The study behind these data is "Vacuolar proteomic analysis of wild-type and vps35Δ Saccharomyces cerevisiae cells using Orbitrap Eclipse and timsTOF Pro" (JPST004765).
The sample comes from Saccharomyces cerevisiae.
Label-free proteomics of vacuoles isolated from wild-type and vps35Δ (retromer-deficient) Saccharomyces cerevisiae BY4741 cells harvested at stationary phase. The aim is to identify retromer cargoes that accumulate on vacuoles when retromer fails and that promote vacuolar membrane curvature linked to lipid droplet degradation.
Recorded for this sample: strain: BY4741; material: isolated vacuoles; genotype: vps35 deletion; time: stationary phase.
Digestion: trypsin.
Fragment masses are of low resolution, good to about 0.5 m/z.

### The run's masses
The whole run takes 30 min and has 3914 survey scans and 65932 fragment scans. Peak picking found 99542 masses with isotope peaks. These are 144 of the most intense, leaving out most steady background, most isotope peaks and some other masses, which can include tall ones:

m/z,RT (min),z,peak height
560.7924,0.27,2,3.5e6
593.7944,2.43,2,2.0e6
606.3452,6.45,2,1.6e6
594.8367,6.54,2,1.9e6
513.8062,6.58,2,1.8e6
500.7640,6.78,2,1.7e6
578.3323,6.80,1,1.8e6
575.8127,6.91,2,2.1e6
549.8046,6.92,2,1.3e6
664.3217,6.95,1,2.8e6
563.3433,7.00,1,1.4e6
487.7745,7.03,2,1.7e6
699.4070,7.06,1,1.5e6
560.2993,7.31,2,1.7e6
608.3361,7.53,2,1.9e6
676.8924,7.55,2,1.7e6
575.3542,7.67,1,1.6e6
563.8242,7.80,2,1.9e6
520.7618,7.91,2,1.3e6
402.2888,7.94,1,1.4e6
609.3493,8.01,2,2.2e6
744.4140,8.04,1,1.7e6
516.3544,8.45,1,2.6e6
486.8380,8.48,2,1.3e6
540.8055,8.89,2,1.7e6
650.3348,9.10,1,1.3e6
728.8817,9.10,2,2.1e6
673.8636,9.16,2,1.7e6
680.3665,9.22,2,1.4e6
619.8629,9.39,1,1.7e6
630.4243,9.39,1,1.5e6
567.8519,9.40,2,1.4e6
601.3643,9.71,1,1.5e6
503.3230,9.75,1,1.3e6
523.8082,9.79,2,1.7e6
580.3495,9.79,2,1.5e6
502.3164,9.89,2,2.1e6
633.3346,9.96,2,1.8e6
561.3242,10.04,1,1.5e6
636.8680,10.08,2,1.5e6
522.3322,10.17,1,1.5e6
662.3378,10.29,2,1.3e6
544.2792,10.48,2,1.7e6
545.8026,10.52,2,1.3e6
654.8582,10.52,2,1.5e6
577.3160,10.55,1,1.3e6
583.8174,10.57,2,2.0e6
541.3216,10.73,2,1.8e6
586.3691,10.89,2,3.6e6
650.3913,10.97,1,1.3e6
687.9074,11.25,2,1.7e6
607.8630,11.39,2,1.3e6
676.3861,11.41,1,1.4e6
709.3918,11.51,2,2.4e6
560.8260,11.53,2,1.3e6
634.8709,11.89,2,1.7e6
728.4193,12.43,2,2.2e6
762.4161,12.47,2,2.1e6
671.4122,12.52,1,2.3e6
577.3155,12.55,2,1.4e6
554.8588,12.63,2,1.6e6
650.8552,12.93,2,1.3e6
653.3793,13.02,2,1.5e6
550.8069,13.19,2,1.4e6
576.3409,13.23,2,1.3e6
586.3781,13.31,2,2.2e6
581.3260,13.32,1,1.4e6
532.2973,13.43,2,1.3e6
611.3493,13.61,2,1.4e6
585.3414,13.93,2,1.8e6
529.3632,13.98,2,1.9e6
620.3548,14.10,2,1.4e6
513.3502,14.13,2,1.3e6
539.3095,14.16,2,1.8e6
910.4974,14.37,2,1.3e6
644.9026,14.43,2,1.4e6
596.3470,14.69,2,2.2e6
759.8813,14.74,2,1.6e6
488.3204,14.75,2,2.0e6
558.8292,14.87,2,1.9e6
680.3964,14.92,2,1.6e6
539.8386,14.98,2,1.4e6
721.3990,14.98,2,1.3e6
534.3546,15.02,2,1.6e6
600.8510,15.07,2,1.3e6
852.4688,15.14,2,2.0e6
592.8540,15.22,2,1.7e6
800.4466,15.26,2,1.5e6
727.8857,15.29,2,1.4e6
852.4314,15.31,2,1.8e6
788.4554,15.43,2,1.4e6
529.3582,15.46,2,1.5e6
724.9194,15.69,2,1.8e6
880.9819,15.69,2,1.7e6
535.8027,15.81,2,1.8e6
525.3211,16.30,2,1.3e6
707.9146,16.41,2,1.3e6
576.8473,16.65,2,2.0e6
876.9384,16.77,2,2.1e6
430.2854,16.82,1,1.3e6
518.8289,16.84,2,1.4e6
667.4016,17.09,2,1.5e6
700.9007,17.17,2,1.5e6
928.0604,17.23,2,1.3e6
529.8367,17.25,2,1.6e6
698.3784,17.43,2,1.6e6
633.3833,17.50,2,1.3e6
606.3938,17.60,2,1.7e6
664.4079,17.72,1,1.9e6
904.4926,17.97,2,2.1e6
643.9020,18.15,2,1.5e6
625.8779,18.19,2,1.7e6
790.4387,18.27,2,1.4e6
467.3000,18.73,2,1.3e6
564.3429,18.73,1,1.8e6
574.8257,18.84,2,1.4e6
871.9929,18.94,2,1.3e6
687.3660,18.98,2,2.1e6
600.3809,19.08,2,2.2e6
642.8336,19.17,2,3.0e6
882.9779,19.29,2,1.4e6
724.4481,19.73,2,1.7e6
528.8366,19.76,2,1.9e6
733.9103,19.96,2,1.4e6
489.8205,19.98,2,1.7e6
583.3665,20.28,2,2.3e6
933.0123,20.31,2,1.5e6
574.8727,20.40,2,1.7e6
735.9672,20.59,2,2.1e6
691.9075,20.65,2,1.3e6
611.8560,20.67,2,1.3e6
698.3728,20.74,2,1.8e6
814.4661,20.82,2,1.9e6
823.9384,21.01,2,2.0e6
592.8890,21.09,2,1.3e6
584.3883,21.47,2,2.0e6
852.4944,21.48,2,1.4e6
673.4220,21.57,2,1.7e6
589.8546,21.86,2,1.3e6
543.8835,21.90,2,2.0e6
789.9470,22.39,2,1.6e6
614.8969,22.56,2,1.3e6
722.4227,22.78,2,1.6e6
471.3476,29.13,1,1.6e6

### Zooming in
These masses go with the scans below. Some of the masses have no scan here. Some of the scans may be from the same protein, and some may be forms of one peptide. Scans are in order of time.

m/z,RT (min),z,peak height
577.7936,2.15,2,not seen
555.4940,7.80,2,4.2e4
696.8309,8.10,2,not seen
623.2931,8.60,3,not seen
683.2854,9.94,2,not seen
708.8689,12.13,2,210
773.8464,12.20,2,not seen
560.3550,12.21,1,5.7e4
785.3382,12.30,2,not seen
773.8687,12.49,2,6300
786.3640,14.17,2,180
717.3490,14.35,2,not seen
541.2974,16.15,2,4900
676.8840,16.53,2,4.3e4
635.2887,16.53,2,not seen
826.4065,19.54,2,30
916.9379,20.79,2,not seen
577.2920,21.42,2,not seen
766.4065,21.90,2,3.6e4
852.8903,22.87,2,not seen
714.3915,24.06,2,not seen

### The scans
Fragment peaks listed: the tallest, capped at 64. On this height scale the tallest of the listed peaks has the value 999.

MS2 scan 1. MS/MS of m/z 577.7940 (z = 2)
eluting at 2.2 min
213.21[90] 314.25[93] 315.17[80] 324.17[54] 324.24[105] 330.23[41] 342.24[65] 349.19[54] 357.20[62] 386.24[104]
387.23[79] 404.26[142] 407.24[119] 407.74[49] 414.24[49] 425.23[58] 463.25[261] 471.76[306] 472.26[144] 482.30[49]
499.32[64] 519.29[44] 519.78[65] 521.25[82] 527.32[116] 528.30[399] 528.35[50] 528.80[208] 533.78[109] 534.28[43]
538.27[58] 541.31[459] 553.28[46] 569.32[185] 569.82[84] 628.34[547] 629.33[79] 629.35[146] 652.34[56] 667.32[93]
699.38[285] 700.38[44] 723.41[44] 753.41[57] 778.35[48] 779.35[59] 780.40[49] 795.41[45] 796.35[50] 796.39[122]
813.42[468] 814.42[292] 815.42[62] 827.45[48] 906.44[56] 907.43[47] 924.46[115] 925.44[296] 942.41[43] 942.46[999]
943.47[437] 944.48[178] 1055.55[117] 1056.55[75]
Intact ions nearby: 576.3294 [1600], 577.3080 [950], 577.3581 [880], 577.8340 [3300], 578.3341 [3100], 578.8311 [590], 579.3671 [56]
Ranking:
1. VLENASHQEK (0.99)
Protein: Protein transport protein SEC20 (SEC20, P28791)
Peak identities: b2+ (213.21); a3+ (314.25); b3-H2O+ (324.24); b3+ (342.24); y3-H2O+ (386.24); y3+ (404.26); y7++ (407.24); y8++ (471.76); a5+ (499.32); b5+ (527.32); y9++ (528.30); y4+ (541.31); y5+ (628.34); y5+ isotope (629.33); y6+ (699.38); y6+ isotope (700.38); a7+ (723.41); y7-H2O+ (795.41); y7-NH3+ (796.39); y7+ (813.42); y7+ isotope (814.42); y8-H2O+ (924.46); y8-NH3+ (925.44); y8+ (942.46); y8+ isotope (943.47); y9+ (1055.55); y9+ isotope (1056.55)

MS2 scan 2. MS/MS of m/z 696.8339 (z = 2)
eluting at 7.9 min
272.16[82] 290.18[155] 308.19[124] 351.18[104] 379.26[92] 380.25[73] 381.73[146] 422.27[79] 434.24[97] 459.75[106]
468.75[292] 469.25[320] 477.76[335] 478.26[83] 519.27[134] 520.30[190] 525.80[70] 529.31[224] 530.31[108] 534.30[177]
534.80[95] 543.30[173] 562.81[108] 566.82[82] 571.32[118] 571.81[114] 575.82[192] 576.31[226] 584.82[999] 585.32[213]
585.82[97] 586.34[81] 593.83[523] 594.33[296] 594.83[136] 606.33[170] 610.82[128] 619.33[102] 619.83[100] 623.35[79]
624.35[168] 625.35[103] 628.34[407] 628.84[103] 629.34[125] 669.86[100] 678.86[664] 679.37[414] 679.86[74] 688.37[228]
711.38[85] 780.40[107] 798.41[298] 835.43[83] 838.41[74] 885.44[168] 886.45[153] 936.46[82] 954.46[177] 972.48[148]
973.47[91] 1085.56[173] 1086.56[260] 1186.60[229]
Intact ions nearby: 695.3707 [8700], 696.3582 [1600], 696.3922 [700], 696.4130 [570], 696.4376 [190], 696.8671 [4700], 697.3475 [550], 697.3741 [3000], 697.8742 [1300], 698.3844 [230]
Ranking:
1. LHQGTSSSSSLTST (0.99)
Protein: Protein transport protein SEC20 (SEC20, P28791)
Peak identities: y3-H2O+ (290.18); y3+ (308.19); a3+ (351.18); b3+ (379.26); b5-H2O+ (519.27); b5-NH3+ (520.30); b12++ (593.83); b6-H2O+ (606.33); b6+ (624.35); b7+ (711.38); b8-H2O+ (780.40); b8+ (798.41); y9-H2O+ (838.41); b9+ (885.44); b10-H2O+ (954.46); b10+ (972.48); b10+ isotope (973.47); b11+ (1085.56); b12+ (1186.60)

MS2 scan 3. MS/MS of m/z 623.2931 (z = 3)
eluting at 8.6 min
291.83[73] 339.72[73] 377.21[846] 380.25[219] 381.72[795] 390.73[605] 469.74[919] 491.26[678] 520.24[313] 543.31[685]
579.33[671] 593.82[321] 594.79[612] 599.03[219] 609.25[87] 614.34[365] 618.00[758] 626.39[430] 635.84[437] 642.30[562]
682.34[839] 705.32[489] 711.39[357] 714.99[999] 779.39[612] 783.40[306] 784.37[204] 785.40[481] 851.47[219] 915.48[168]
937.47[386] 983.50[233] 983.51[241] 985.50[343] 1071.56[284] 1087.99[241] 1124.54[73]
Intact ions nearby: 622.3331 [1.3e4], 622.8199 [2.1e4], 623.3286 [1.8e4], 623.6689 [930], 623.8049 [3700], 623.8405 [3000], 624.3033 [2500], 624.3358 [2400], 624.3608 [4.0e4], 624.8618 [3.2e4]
Compared with scan 2, this peptide measures about 475.20 Da heavier. Recurring here: scan 2's b7+ and b12++. Moved by the same mass: scan 2's y3+ to 783.40 (y7+ here).
Ranking:
1. LHQGTSSSSSLTSTSMEK (0.90)
Protein: Protein transport protein SEC20 (SEC20, P28791)
Peak identities: b11++ (543.31); y11++ (579.33); b12++ (593.82); y6+ (682.34); b7+ (711.39); y7+ (783.40); y9+ (983.51)

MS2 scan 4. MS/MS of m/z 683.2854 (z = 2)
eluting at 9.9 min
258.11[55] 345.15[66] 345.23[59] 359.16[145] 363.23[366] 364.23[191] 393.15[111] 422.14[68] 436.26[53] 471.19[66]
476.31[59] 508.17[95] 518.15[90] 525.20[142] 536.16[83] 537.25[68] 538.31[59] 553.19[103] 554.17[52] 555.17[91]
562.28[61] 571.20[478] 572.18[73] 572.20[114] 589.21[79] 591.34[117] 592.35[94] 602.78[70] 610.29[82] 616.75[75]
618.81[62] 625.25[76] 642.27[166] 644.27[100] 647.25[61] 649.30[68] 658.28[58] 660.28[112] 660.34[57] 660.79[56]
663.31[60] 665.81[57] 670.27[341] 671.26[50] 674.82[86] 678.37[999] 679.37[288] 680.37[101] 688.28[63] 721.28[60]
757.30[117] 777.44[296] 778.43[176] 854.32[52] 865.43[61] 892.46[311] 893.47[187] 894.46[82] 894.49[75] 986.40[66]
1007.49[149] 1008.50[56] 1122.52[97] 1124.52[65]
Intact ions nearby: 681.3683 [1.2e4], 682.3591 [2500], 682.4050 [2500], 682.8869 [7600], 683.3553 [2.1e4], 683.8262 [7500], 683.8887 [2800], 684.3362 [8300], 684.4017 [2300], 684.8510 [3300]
Ranking:
1. ENDDDVSDITDK (0.99)
Protein: Sphingolipid long chain base-responsive protein PIL1 (PIL1, P53252)
Peak identities: y3-H2O+ (345.15); b3+ (359.16); y3+ (363.23); y4+ (476.31); b5-H2O+ (571.20); b5+ (589.21); y5+ (591.34); y11++ (618.81); a6+ or y6-H2O+ (660.28); b6-H2O+ (670.27); y6+ (678.37); y6+ isotope (679.37); b6+ (688.28); b7-H2O+ (757.30); y7+ (777.44); y7+ isotope (778.43); y8+ (892.46); y8+ isotope (893.47); b9-NH3+ (986.40); y9+ (1007.49); y9+ isotope (1008.50); y10+ (1122.52)

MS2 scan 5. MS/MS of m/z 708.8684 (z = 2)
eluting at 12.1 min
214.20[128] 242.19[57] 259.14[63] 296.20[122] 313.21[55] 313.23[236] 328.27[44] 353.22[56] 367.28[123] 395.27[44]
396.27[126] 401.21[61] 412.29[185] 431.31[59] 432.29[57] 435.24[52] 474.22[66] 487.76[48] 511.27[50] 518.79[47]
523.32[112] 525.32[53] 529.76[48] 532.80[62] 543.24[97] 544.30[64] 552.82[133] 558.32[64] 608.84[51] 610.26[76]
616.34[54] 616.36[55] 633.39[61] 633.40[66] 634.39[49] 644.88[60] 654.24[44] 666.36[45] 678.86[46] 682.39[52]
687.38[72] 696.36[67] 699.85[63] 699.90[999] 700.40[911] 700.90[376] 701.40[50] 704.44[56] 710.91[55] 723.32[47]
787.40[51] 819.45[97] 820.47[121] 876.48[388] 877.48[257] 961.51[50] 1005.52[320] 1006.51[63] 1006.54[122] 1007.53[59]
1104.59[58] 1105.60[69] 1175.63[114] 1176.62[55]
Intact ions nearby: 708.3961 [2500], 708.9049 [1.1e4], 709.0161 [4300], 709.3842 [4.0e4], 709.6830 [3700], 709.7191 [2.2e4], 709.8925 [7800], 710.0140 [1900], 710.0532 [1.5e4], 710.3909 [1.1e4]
Ranking:
1. QIAVEGDATTNLGK (0.99)
Protein: Acetolactate synthase catalytic subunit, mitochondrial (ILV2, P07342)
Peak identities: a2+ (214.20); b2+ (242.19); b3-NH3+ (296.20); b3+ (313.23); b4-NH3+ (395.27); b4+ (412.29); y4+ (431.31); b5-H2O+ (523.32); y11++ (552.82); y6-NH3+ (616.36); y6+ (633.40); y13++ (644.88); y7-NH3+ (687.38); b7-NH3+ (696.36); precursor-H2O++ (699.90); y7+ (704.44); y8+ (819.45); y9+ (876.48); y9+ isotope (877.48); y10+ (1005.52); y10+ isotope (1006.51); y11+ (1104.59); y12+ (1175.63); y12+ isotope (1176.62)

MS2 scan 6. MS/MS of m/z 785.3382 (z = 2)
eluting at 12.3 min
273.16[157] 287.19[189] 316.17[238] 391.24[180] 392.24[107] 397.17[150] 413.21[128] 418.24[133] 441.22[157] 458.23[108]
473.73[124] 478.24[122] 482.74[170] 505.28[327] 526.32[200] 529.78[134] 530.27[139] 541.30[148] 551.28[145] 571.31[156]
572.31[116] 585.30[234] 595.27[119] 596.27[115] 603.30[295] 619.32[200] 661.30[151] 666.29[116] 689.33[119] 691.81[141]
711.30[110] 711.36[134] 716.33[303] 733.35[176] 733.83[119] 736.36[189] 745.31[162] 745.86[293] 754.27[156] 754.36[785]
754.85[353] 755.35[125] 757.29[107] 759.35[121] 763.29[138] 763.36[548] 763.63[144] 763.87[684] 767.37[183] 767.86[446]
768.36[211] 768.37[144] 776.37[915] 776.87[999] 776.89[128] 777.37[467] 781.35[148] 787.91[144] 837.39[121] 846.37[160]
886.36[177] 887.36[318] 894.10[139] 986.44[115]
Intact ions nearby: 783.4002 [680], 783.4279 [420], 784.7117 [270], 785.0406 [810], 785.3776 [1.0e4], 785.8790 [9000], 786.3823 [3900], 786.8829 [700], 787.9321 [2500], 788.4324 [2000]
Ranking:
1. LGDDGLIENNNTDR plus an aluminium ion in place of three protons (+23.958 Da), site not determined (0.90)
Protein: Vacuolar protein sorting/targeting protein VPS10 (PEP1, P32319)
Peak identities: y2-NH3+ (273.16); y3+ (391.24); b5+ (458.23); y4+ (505.28); b6+ (571.31); y10++ (585.30); y5+ (619.32); y6-NH3+ (716.33); y6+ (733.35); precursor-H2O++ (776.37); b8+ (837.39); y7+ (886.36)

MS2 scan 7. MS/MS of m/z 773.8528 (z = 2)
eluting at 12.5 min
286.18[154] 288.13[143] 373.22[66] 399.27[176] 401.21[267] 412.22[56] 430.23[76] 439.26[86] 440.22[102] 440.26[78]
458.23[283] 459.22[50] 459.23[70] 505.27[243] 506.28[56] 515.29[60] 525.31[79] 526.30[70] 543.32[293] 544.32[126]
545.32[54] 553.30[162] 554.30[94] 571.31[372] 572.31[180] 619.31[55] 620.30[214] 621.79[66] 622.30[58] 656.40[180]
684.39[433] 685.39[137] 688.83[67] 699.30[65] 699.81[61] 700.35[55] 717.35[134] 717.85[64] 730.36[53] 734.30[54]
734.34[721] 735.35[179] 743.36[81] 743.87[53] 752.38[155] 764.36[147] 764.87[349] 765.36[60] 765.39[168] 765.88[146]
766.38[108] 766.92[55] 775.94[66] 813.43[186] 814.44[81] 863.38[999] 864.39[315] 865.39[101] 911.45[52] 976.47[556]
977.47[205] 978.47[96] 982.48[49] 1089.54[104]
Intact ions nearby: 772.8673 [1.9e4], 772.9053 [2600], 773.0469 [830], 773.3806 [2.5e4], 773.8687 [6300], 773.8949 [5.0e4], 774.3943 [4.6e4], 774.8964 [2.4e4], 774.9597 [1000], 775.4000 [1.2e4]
Ranking:
1. LGDDGLIENN[Deamidated]NTDR (0.35)
2. LGDDGLIEN[Deamidated]NNTDR (0.35)
3. LGDDGLIENNN[Deamidated]TDR (0.25)
Protein: Vacuolar protein sorting/targeting protein VPS10 (PEP1, P32319)
Peak identities for the leading candidate: b3+ (286.18); b4+ (401.21); a5+ (430.23); b5-H2O+ (440.22); b5+ (458.23); b5+ isotope (459.22); y4+ (505.27); y4+ isotope (506.28); a6+ (543.32); b6-H2O+ (553.30); b6+ (571.31); b6+ isotope (572.31); y5+ (620.30); a7+ (656.40); b7+ (684.39); b7+ isotope (685.39); y12++ (688.83); y6-NH3+ or y13++ (717.35); y6+ (734.34); y6+ isotope (735.35); precursor-H2O++ (764.87); b8+ (813.43); b8+ isotope (814.44); y7+ (863.38); y7+ isotope (864.39); y8+ (976.47); y8+ isotope (977.47); y9+ (1089.54)

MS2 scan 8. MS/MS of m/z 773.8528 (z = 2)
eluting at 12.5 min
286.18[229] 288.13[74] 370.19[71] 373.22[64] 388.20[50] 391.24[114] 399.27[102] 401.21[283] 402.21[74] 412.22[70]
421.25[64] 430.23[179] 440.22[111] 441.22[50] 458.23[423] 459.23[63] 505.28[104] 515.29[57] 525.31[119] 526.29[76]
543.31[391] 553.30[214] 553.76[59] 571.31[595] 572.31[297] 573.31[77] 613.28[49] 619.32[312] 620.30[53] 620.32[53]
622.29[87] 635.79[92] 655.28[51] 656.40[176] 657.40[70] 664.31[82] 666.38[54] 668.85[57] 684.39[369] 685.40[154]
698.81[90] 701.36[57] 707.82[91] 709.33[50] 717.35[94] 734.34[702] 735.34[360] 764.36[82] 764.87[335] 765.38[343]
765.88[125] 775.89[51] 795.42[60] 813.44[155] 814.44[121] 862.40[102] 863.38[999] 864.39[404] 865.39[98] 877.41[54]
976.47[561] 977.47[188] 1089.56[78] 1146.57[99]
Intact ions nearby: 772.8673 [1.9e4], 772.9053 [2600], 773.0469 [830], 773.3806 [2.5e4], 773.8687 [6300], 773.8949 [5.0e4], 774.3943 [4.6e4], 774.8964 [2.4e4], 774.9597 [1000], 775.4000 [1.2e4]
Against scan 6, the neutral mass is about 22.97 Da lighter. The peaks in common include scan 6's b5+, b6+, y3+, y4+ and y5+. Moved by the same mass: that scan's y7+ to 863.38.
Ranking:
1. LGDDGLIEN[Deamidated]NNTDR (0.65)
2. LGDDGLIENN[Deamidated]NTDR (0.25)
3. LGDDGLIENNN[Deamidated]TDR (0.10)
Protein: Vacuolar protein sorting/targeting protein VPS10 (PEP1, P32319)
Peak identities for the leading candidate: b3+ (286.18); y3+ (391.24); b4+ (401.21); b4+ isotope (402.21); a5+ (430.23); b5-H2O+ (440.22); b5+ (458.23); b5+ isotope (459.23); y4+ (505.28); a6+ (543.31); b6-H2O+ (553.30); b6+ (571.31); b6+ isotope (572.31); y5+ (619.32); y5+ isotope (620.30); y11-H2O++ (622.29); a7+ (656.40); b7-H2O+ (666.38); b7+ (684.39); b7+ isotope (685.40); y6-NH3+ or y13++ (717.35); y6+ (734.34); y6+ isotope (735.34); precursor-H2O++ (764.87); b8-H2O+ (795.42); b8+ (813.44); y7+ (863.38); y7+ isotope (864.39); y8+ (976.47); y8+ isotope (977.47); y9+ (1089.56); y10+ (1146.57)

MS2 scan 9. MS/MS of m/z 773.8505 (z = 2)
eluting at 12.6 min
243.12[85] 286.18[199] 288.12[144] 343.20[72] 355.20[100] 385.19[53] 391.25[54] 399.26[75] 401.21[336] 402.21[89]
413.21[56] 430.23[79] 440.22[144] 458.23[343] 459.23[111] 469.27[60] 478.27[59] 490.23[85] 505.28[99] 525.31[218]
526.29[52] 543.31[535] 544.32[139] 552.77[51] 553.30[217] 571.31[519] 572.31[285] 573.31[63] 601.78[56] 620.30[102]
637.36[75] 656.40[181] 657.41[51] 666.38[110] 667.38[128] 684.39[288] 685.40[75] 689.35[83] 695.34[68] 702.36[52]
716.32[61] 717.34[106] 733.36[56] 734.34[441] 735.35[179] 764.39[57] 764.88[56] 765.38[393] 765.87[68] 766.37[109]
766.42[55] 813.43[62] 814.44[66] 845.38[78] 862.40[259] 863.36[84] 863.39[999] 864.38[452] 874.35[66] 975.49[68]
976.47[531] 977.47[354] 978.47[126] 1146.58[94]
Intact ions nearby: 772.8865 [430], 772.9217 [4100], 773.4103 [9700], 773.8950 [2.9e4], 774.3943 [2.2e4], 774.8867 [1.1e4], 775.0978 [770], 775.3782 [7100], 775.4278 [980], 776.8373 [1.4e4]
Against scan 6, this peptide measures about 22.98 Da lighter. The peaks in common include that scan's b5+, b6+, y3+ and y4+. Shifted by that mass: that scan's y7+ to 863.39.
Ranking:
1. LGDDGLIENN[Deamidated]NTDR (0.75)
2. LGDDGLIENNN[Deamidated]TDR (0.15)
3. LGDDGLIEN[Deamidated]NNTDR (0.10)
Protein: Vacuolar protein sorting/targeting protein VPS10 (PEP1, P32319)
Peak identities for the leading candidate: b3+ (286.18); y3+ (391.25); b4+ (401.21); b4+ isotope (402.21); a5+ (430.23); b5-H2O+ (440.22); b5+ (458.23); b5+ isotope (459.23); y4+ (505.28); a6+ (543.31); b6-H2O+ (553.30); b6+ (571.31); y5+ (620.30); a7+ (656.40); b7-H2O+ (666.38); b7+ (684.39); b7+ isotope (685.40); y6-H2O+ (716.32); y6-NH3+ or y13++ (717.34); y6+ (734.34); y6+ isotope (735.35); precursor-H2O++ (764.88); b8+ (813.43); y7-H2O+ (845.38); y7+ (863.39); y7+ isotope (864.38); y8+ (976.47); y8+ isotope (977.47); y10+ (1146.58)

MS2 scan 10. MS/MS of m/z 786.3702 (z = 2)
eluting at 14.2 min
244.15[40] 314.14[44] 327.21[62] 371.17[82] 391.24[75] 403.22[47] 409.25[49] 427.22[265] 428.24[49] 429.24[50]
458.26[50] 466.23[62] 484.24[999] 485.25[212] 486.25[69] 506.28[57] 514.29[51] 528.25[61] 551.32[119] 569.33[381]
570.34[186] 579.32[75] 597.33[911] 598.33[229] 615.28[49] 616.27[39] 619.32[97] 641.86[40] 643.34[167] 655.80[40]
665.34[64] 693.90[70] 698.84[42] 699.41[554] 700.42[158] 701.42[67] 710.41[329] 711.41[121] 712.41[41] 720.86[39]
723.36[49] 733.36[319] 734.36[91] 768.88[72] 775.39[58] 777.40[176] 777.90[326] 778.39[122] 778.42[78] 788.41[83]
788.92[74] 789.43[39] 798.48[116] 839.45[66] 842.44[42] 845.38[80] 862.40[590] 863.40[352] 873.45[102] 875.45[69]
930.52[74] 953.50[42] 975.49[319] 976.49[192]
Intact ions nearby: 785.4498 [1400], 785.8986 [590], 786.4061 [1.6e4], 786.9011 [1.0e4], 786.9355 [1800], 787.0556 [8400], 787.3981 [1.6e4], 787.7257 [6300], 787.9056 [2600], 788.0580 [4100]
Ranking: no reliable match

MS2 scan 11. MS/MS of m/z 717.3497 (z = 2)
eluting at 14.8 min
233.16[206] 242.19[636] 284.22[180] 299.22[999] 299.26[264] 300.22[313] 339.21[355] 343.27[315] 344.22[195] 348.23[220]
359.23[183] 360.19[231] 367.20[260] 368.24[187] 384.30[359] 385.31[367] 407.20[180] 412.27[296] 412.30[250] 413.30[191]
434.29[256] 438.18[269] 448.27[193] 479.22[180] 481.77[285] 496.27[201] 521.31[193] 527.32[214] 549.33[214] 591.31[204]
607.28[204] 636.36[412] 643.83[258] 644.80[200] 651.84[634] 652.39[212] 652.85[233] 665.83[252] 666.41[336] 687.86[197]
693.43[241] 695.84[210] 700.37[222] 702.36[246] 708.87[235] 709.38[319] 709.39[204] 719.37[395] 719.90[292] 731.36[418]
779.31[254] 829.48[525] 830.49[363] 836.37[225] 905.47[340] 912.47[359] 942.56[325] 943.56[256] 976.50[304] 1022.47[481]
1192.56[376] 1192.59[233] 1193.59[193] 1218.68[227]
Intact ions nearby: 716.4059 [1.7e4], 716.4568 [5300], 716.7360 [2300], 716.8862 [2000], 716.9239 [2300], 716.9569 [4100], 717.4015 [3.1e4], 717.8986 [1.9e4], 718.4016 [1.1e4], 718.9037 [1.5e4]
Ranking: no reliable match

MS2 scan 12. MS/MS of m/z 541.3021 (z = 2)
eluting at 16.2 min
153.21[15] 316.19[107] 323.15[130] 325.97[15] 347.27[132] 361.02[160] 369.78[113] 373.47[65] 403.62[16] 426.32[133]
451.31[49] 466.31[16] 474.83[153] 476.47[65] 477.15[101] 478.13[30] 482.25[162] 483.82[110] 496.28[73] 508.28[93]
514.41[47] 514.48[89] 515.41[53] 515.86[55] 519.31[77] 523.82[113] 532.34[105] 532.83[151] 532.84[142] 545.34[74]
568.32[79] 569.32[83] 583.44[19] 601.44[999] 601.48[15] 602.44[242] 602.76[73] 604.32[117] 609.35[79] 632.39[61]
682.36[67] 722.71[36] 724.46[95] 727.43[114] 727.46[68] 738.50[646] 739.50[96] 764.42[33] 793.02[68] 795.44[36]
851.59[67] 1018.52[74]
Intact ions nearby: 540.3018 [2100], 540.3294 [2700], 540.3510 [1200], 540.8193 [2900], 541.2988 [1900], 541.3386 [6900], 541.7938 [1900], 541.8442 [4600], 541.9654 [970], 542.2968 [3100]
Ranking:
1. DDLHSILIR (0.99)
Protein: Transcription factor SKN7 (SKN7, P38889)
Peak identities: a3+ (316.19); y6-H2O++ (361.02); y6++ (369.78); y7++ (426.32); y8-H2O++ (474.83); y8++ (483.82); y4+ (514.48); precursor-H2O++ (532.34); b5+ (568.32); y5-H2O+ (583.44); y5+ (601.44); y6+ (738.50); y6+ isotope (739.50); y7+ (851.59)

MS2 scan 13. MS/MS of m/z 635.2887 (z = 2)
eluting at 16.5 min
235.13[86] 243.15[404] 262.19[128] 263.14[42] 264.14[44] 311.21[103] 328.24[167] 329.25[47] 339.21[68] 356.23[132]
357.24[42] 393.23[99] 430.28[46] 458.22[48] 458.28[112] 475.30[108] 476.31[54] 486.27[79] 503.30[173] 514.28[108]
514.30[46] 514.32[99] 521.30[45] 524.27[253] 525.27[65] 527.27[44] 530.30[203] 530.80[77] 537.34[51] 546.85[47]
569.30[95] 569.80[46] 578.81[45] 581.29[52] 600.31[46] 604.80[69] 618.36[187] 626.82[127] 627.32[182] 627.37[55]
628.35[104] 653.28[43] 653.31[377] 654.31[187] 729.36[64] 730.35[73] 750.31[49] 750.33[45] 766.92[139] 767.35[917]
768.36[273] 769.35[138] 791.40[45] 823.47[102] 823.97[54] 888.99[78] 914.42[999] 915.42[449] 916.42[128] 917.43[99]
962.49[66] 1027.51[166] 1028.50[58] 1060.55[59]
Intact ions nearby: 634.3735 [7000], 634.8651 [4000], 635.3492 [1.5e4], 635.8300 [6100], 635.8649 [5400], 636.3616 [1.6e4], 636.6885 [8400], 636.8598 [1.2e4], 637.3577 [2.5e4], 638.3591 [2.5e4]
Ranking:
1. GGQIFNEMMSR (0.99)
Protein: Acetolactate synthase catalytic subunit, mitochondrial (ILV2, P07342)
Peak identities: b3+ (243.15); y2+ (262.19); a4+ (328.24); b4-NH3+ (339.21); b4+ (356.23); b4+ isotope (357.24); y3+ (393.23); a5+ (475.30); b5-NH3+ (486.27); b5+ (503.30); y8++ (514.28); y4+ (524.27); y4+ isotope (525.27); y9-H2O++ (569.30); b6-NH3+ (600.31); y5+ (653.31); y5+ isotope (654.31); b7-NH3+ (729.36); y6-NH3+ (750.31); y6+ (767.35); y6+ isotope (768.36); y7+ (914.42); y7+ isotope (915.42); y8+ (1027.51); y8+ isotope (1028.50)

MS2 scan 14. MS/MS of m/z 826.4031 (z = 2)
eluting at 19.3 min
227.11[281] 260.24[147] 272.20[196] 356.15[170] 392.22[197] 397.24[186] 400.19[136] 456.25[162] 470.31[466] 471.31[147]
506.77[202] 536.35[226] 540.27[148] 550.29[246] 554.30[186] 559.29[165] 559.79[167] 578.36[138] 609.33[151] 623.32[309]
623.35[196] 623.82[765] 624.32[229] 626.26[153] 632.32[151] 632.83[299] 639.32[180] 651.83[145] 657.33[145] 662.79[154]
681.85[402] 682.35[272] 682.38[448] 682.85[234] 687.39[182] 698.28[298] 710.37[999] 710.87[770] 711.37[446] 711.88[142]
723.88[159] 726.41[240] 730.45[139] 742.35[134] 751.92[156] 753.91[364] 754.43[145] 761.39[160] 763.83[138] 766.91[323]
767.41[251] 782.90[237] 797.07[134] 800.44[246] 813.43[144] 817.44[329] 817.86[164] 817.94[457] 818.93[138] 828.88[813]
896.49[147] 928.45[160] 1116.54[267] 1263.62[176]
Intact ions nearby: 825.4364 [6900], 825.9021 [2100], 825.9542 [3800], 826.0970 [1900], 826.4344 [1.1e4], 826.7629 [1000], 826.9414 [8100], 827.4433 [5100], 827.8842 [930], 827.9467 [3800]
Ranking:
1. LRAEPDMDTSFVGLT (0.99)
Protein: Acetolactate synthase catalytic subunit, mitochondrial (ILV2, P07342)
Peak identities: y3-H2O+ (272.20); b4+ (470.31); b4+ isotope (471.31); y5+ (536.35); b5-NH3+ (550.29); y6+ (623.32); b12++ (681.85); b6+ (682.38); b13++ (710.37); b14++ (766.91); b7+ (813.43); precursor-H2O++ (817.44); b8+ (928.45); b10+ (1116.54); b11+ (1263.62)

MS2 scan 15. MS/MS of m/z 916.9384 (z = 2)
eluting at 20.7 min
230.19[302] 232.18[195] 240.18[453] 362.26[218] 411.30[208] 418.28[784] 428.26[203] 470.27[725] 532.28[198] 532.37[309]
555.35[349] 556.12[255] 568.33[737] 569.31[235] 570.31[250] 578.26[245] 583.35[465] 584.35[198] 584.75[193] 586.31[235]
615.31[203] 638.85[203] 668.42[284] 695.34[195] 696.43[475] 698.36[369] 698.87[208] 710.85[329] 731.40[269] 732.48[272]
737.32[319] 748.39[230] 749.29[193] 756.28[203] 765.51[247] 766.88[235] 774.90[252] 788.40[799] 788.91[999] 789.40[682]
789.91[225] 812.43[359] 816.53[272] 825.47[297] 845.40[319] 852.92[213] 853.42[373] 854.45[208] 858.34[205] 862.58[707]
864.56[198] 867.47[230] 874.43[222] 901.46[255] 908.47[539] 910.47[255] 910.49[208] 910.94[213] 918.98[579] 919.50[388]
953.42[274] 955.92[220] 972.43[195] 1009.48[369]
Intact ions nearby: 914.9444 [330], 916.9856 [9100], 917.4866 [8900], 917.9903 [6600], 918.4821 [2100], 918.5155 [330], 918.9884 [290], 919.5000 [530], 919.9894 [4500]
Ranking:
1. KEPDLIEYFESSGYR (0.99)
Protein: Vacuolar protein sorting/targeting protein VPS10 (PEP1, P32319)
Peak identities: a2+ (230.19); b2-H2O+ (240.18); b4+ (470.27); a5+ (555.35); b9++ (568.33); y5+ (569.31); b5+ (583.35); b5+ isotope (584.35); a6+ (668.42); b6+ (696.43); y6+ (698.36); y13++ (788.40); b7+ (825.47); y7+ (845.40); y14++ (852.92)

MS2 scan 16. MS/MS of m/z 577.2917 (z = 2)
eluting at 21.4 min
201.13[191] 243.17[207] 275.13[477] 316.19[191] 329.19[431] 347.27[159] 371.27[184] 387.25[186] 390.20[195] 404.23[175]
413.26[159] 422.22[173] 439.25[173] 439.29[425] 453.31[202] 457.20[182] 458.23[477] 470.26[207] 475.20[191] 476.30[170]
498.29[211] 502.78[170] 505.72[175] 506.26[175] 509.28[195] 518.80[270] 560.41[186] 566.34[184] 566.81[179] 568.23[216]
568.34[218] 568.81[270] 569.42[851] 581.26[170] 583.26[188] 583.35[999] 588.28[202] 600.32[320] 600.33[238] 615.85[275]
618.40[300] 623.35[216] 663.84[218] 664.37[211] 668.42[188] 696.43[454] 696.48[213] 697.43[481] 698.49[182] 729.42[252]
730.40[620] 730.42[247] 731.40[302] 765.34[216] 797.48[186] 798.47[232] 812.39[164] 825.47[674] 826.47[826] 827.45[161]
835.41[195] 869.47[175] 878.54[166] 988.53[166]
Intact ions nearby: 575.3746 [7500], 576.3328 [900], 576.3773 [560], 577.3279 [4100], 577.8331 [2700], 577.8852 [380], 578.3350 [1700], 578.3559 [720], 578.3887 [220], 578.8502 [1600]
Against scan 15, this peptide measures about 679.29 Da lighter. Shared peaks include scan 15's b4+, b5+, b6+ and b7+.
Ranking:
1. KEPDLIEYF (0.95)
Protein: Vacuolar protein sorting/targeting protein VPS10 (PEP1, P32319)
Peak identities: y2+ (329.19); y3+ (458.23); b4+ (470.26); b5-NH3+ (566.34); precursor-H2O++ (568.34); b5+ (583.35); b6+ (696.43); a7+ (797.48); b7+ (825.47); b8+ (988.53)

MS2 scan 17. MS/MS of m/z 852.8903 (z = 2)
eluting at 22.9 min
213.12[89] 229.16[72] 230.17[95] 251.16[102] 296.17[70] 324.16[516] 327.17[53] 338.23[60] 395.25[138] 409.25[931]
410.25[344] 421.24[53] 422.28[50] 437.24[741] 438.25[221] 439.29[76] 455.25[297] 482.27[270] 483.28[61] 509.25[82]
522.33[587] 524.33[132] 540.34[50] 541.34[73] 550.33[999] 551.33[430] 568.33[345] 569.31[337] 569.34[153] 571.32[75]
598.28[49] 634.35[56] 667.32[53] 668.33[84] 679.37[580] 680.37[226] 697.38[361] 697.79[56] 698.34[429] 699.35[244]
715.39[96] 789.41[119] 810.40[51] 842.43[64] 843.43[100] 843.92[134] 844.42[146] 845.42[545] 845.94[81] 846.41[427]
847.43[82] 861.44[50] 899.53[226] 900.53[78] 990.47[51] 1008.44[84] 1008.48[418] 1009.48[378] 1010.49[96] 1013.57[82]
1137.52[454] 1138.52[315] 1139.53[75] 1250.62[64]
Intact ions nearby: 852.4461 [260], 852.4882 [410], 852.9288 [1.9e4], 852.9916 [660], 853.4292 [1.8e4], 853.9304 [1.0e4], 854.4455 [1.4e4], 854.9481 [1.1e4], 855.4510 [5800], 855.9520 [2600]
Compared with scan 15, this peptide measures about 128.10 Da lighter. Recurring here: that scan's y5+, y6+ and y7+. Moved by the same mass: scan 15's b5+ to 455.25 (b4+ here), b6+ to 568.33 (b5+ here), b7+ to 697.38 (b6+ here).
Ranking:
1. EPDLIEYFESSGYR (0.99)
Protein: Vacuolar protein sorting/targeting protein VPS10 (PEP1, P32319)
Peak identities: b3-H2O+ (324.16); y2+ (338.23); y3+ (395.25); b4-H2O+ (437.24); b4-H2O+ isotope (438.25); b4+ (455.25); y4+ (482.27); y4+ isotope (483.28); a5+ (540.34); b5-H2O+ (550.33); b5-H2O+ isotope (551.33); b5+ (568.33); y5+ (569.34); b6-H2O+ (679.37); b6+ (697.38); y6+ (698.34); y6+ isotope (699.35); b7-H2O+ (842.43); precursor-H2O++ (843.92); y7+ (845.42); y8-H2O+ (990.47); y8+ (1008.48); y9+ (1137.52); y9+ isotope (1138.52); y10+ (1250.62)

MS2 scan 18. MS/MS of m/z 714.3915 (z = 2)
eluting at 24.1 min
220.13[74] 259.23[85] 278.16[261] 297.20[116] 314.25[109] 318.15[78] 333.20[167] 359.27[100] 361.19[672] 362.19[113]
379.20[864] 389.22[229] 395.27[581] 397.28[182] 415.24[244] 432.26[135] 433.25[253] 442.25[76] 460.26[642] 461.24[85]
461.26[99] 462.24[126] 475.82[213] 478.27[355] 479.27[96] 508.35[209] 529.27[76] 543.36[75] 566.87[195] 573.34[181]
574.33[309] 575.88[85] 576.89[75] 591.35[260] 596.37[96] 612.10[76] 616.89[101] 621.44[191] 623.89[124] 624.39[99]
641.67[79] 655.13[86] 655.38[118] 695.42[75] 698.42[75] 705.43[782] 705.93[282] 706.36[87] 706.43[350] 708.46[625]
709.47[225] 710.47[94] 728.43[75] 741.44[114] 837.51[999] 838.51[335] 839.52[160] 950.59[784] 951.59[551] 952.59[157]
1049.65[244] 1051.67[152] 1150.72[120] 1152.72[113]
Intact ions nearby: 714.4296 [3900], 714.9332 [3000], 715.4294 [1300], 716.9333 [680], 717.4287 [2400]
Ranking:
1. YNTVIESLITFK (0.99)
Protein: Transcription factor SKN7 (SKN7, P38889)
Peak identities: b2+ (278.16); b3-H2O+ (361.19); b3+ (379.20); y3+ (395.27); b4-H2O+ (460.26); y8++ (475.82); b4+ (478.27); b4+ isotope (479.27); y4+ (508.35); b5-H2O+ (573.34); b5-NH3+ (574.33); y10++ (575.88); b5+ (591.35); y5+ (621.44); precursor-H2O++ (705.43); y6+ (708.46); y6+ isotope (709.47); y7+ (837.51); y7+ isotope (838.51); y8+ (950.59); y8+ isotope (951.59); y9+ (1049.65); y10+ (1150.72)

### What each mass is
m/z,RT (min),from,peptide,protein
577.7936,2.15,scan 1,VLENASHQEK,SEC20
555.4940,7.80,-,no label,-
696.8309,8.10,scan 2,LHQGTSSSSSLTST,SEC20
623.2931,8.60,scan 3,LHQGTSSSSSLTSTSMEK,SEC20
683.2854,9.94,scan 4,ENDDDVSDITDK,PIL1
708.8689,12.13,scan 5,QIAVEGDATTNLGK,ILV2
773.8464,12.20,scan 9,LGDDGLIENN[Deamidated]NTDR (site uncertain),PEP1
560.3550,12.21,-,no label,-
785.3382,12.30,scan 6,"LGDDGLIENNNTDR, carrying an aluminium ion in place of three protons (+23.958 Da) at an undetermined site",PEP1
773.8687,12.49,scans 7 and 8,LGDDGLIEN[Deamidated]NNTDR (site uncertain),PEP1
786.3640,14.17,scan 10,no label,-
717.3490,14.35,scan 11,no label,-
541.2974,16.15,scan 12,DDLHSILIR,SKN7
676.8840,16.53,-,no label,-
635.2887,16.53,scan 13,GGQIFNEMMSR,ILV2
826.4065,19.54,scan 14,LRAEPDMDTSFVGLT,ILV2
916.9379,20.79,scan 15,KEPDLIEYFESSGYR,PEP1
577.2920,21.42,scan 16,KEPDLIEYF,PEP1
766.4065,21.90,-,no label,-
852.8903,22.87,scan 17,EPDLIEYFESSGYR,PEP1
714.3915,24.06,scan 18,YNTVIESLITFK,SKN7

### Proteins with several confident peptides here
- Scans 1, 2 and 3: 3 peptides of Protein transport protein SEC20 (SEC20, P28791). These scans cover residues 178-195 and 264-273 of its 383 residues.
- Scans 5, 13 and 14: 3 peptides of Acetolactate synthase catalytic subunit, mitochondrial (ILV2, P07342). These scans cover residues 79-104 and 420-433 of its 687 residues.
- Scans 6, 7, 8, 9, 15, 16 and 17: 4 peptides of Vacuolar protein sorting/targeting protein VPS10 (PEP1, P32319). These scans cover residues 1342-1356 and 1433-1446 of its 1579 residues.
- Scans 12 and 18: 2 peptides of Transcription factor SKN7 (SKN7, P38889). These scans cover residues 275-286 and 482-490 of its 622 residues.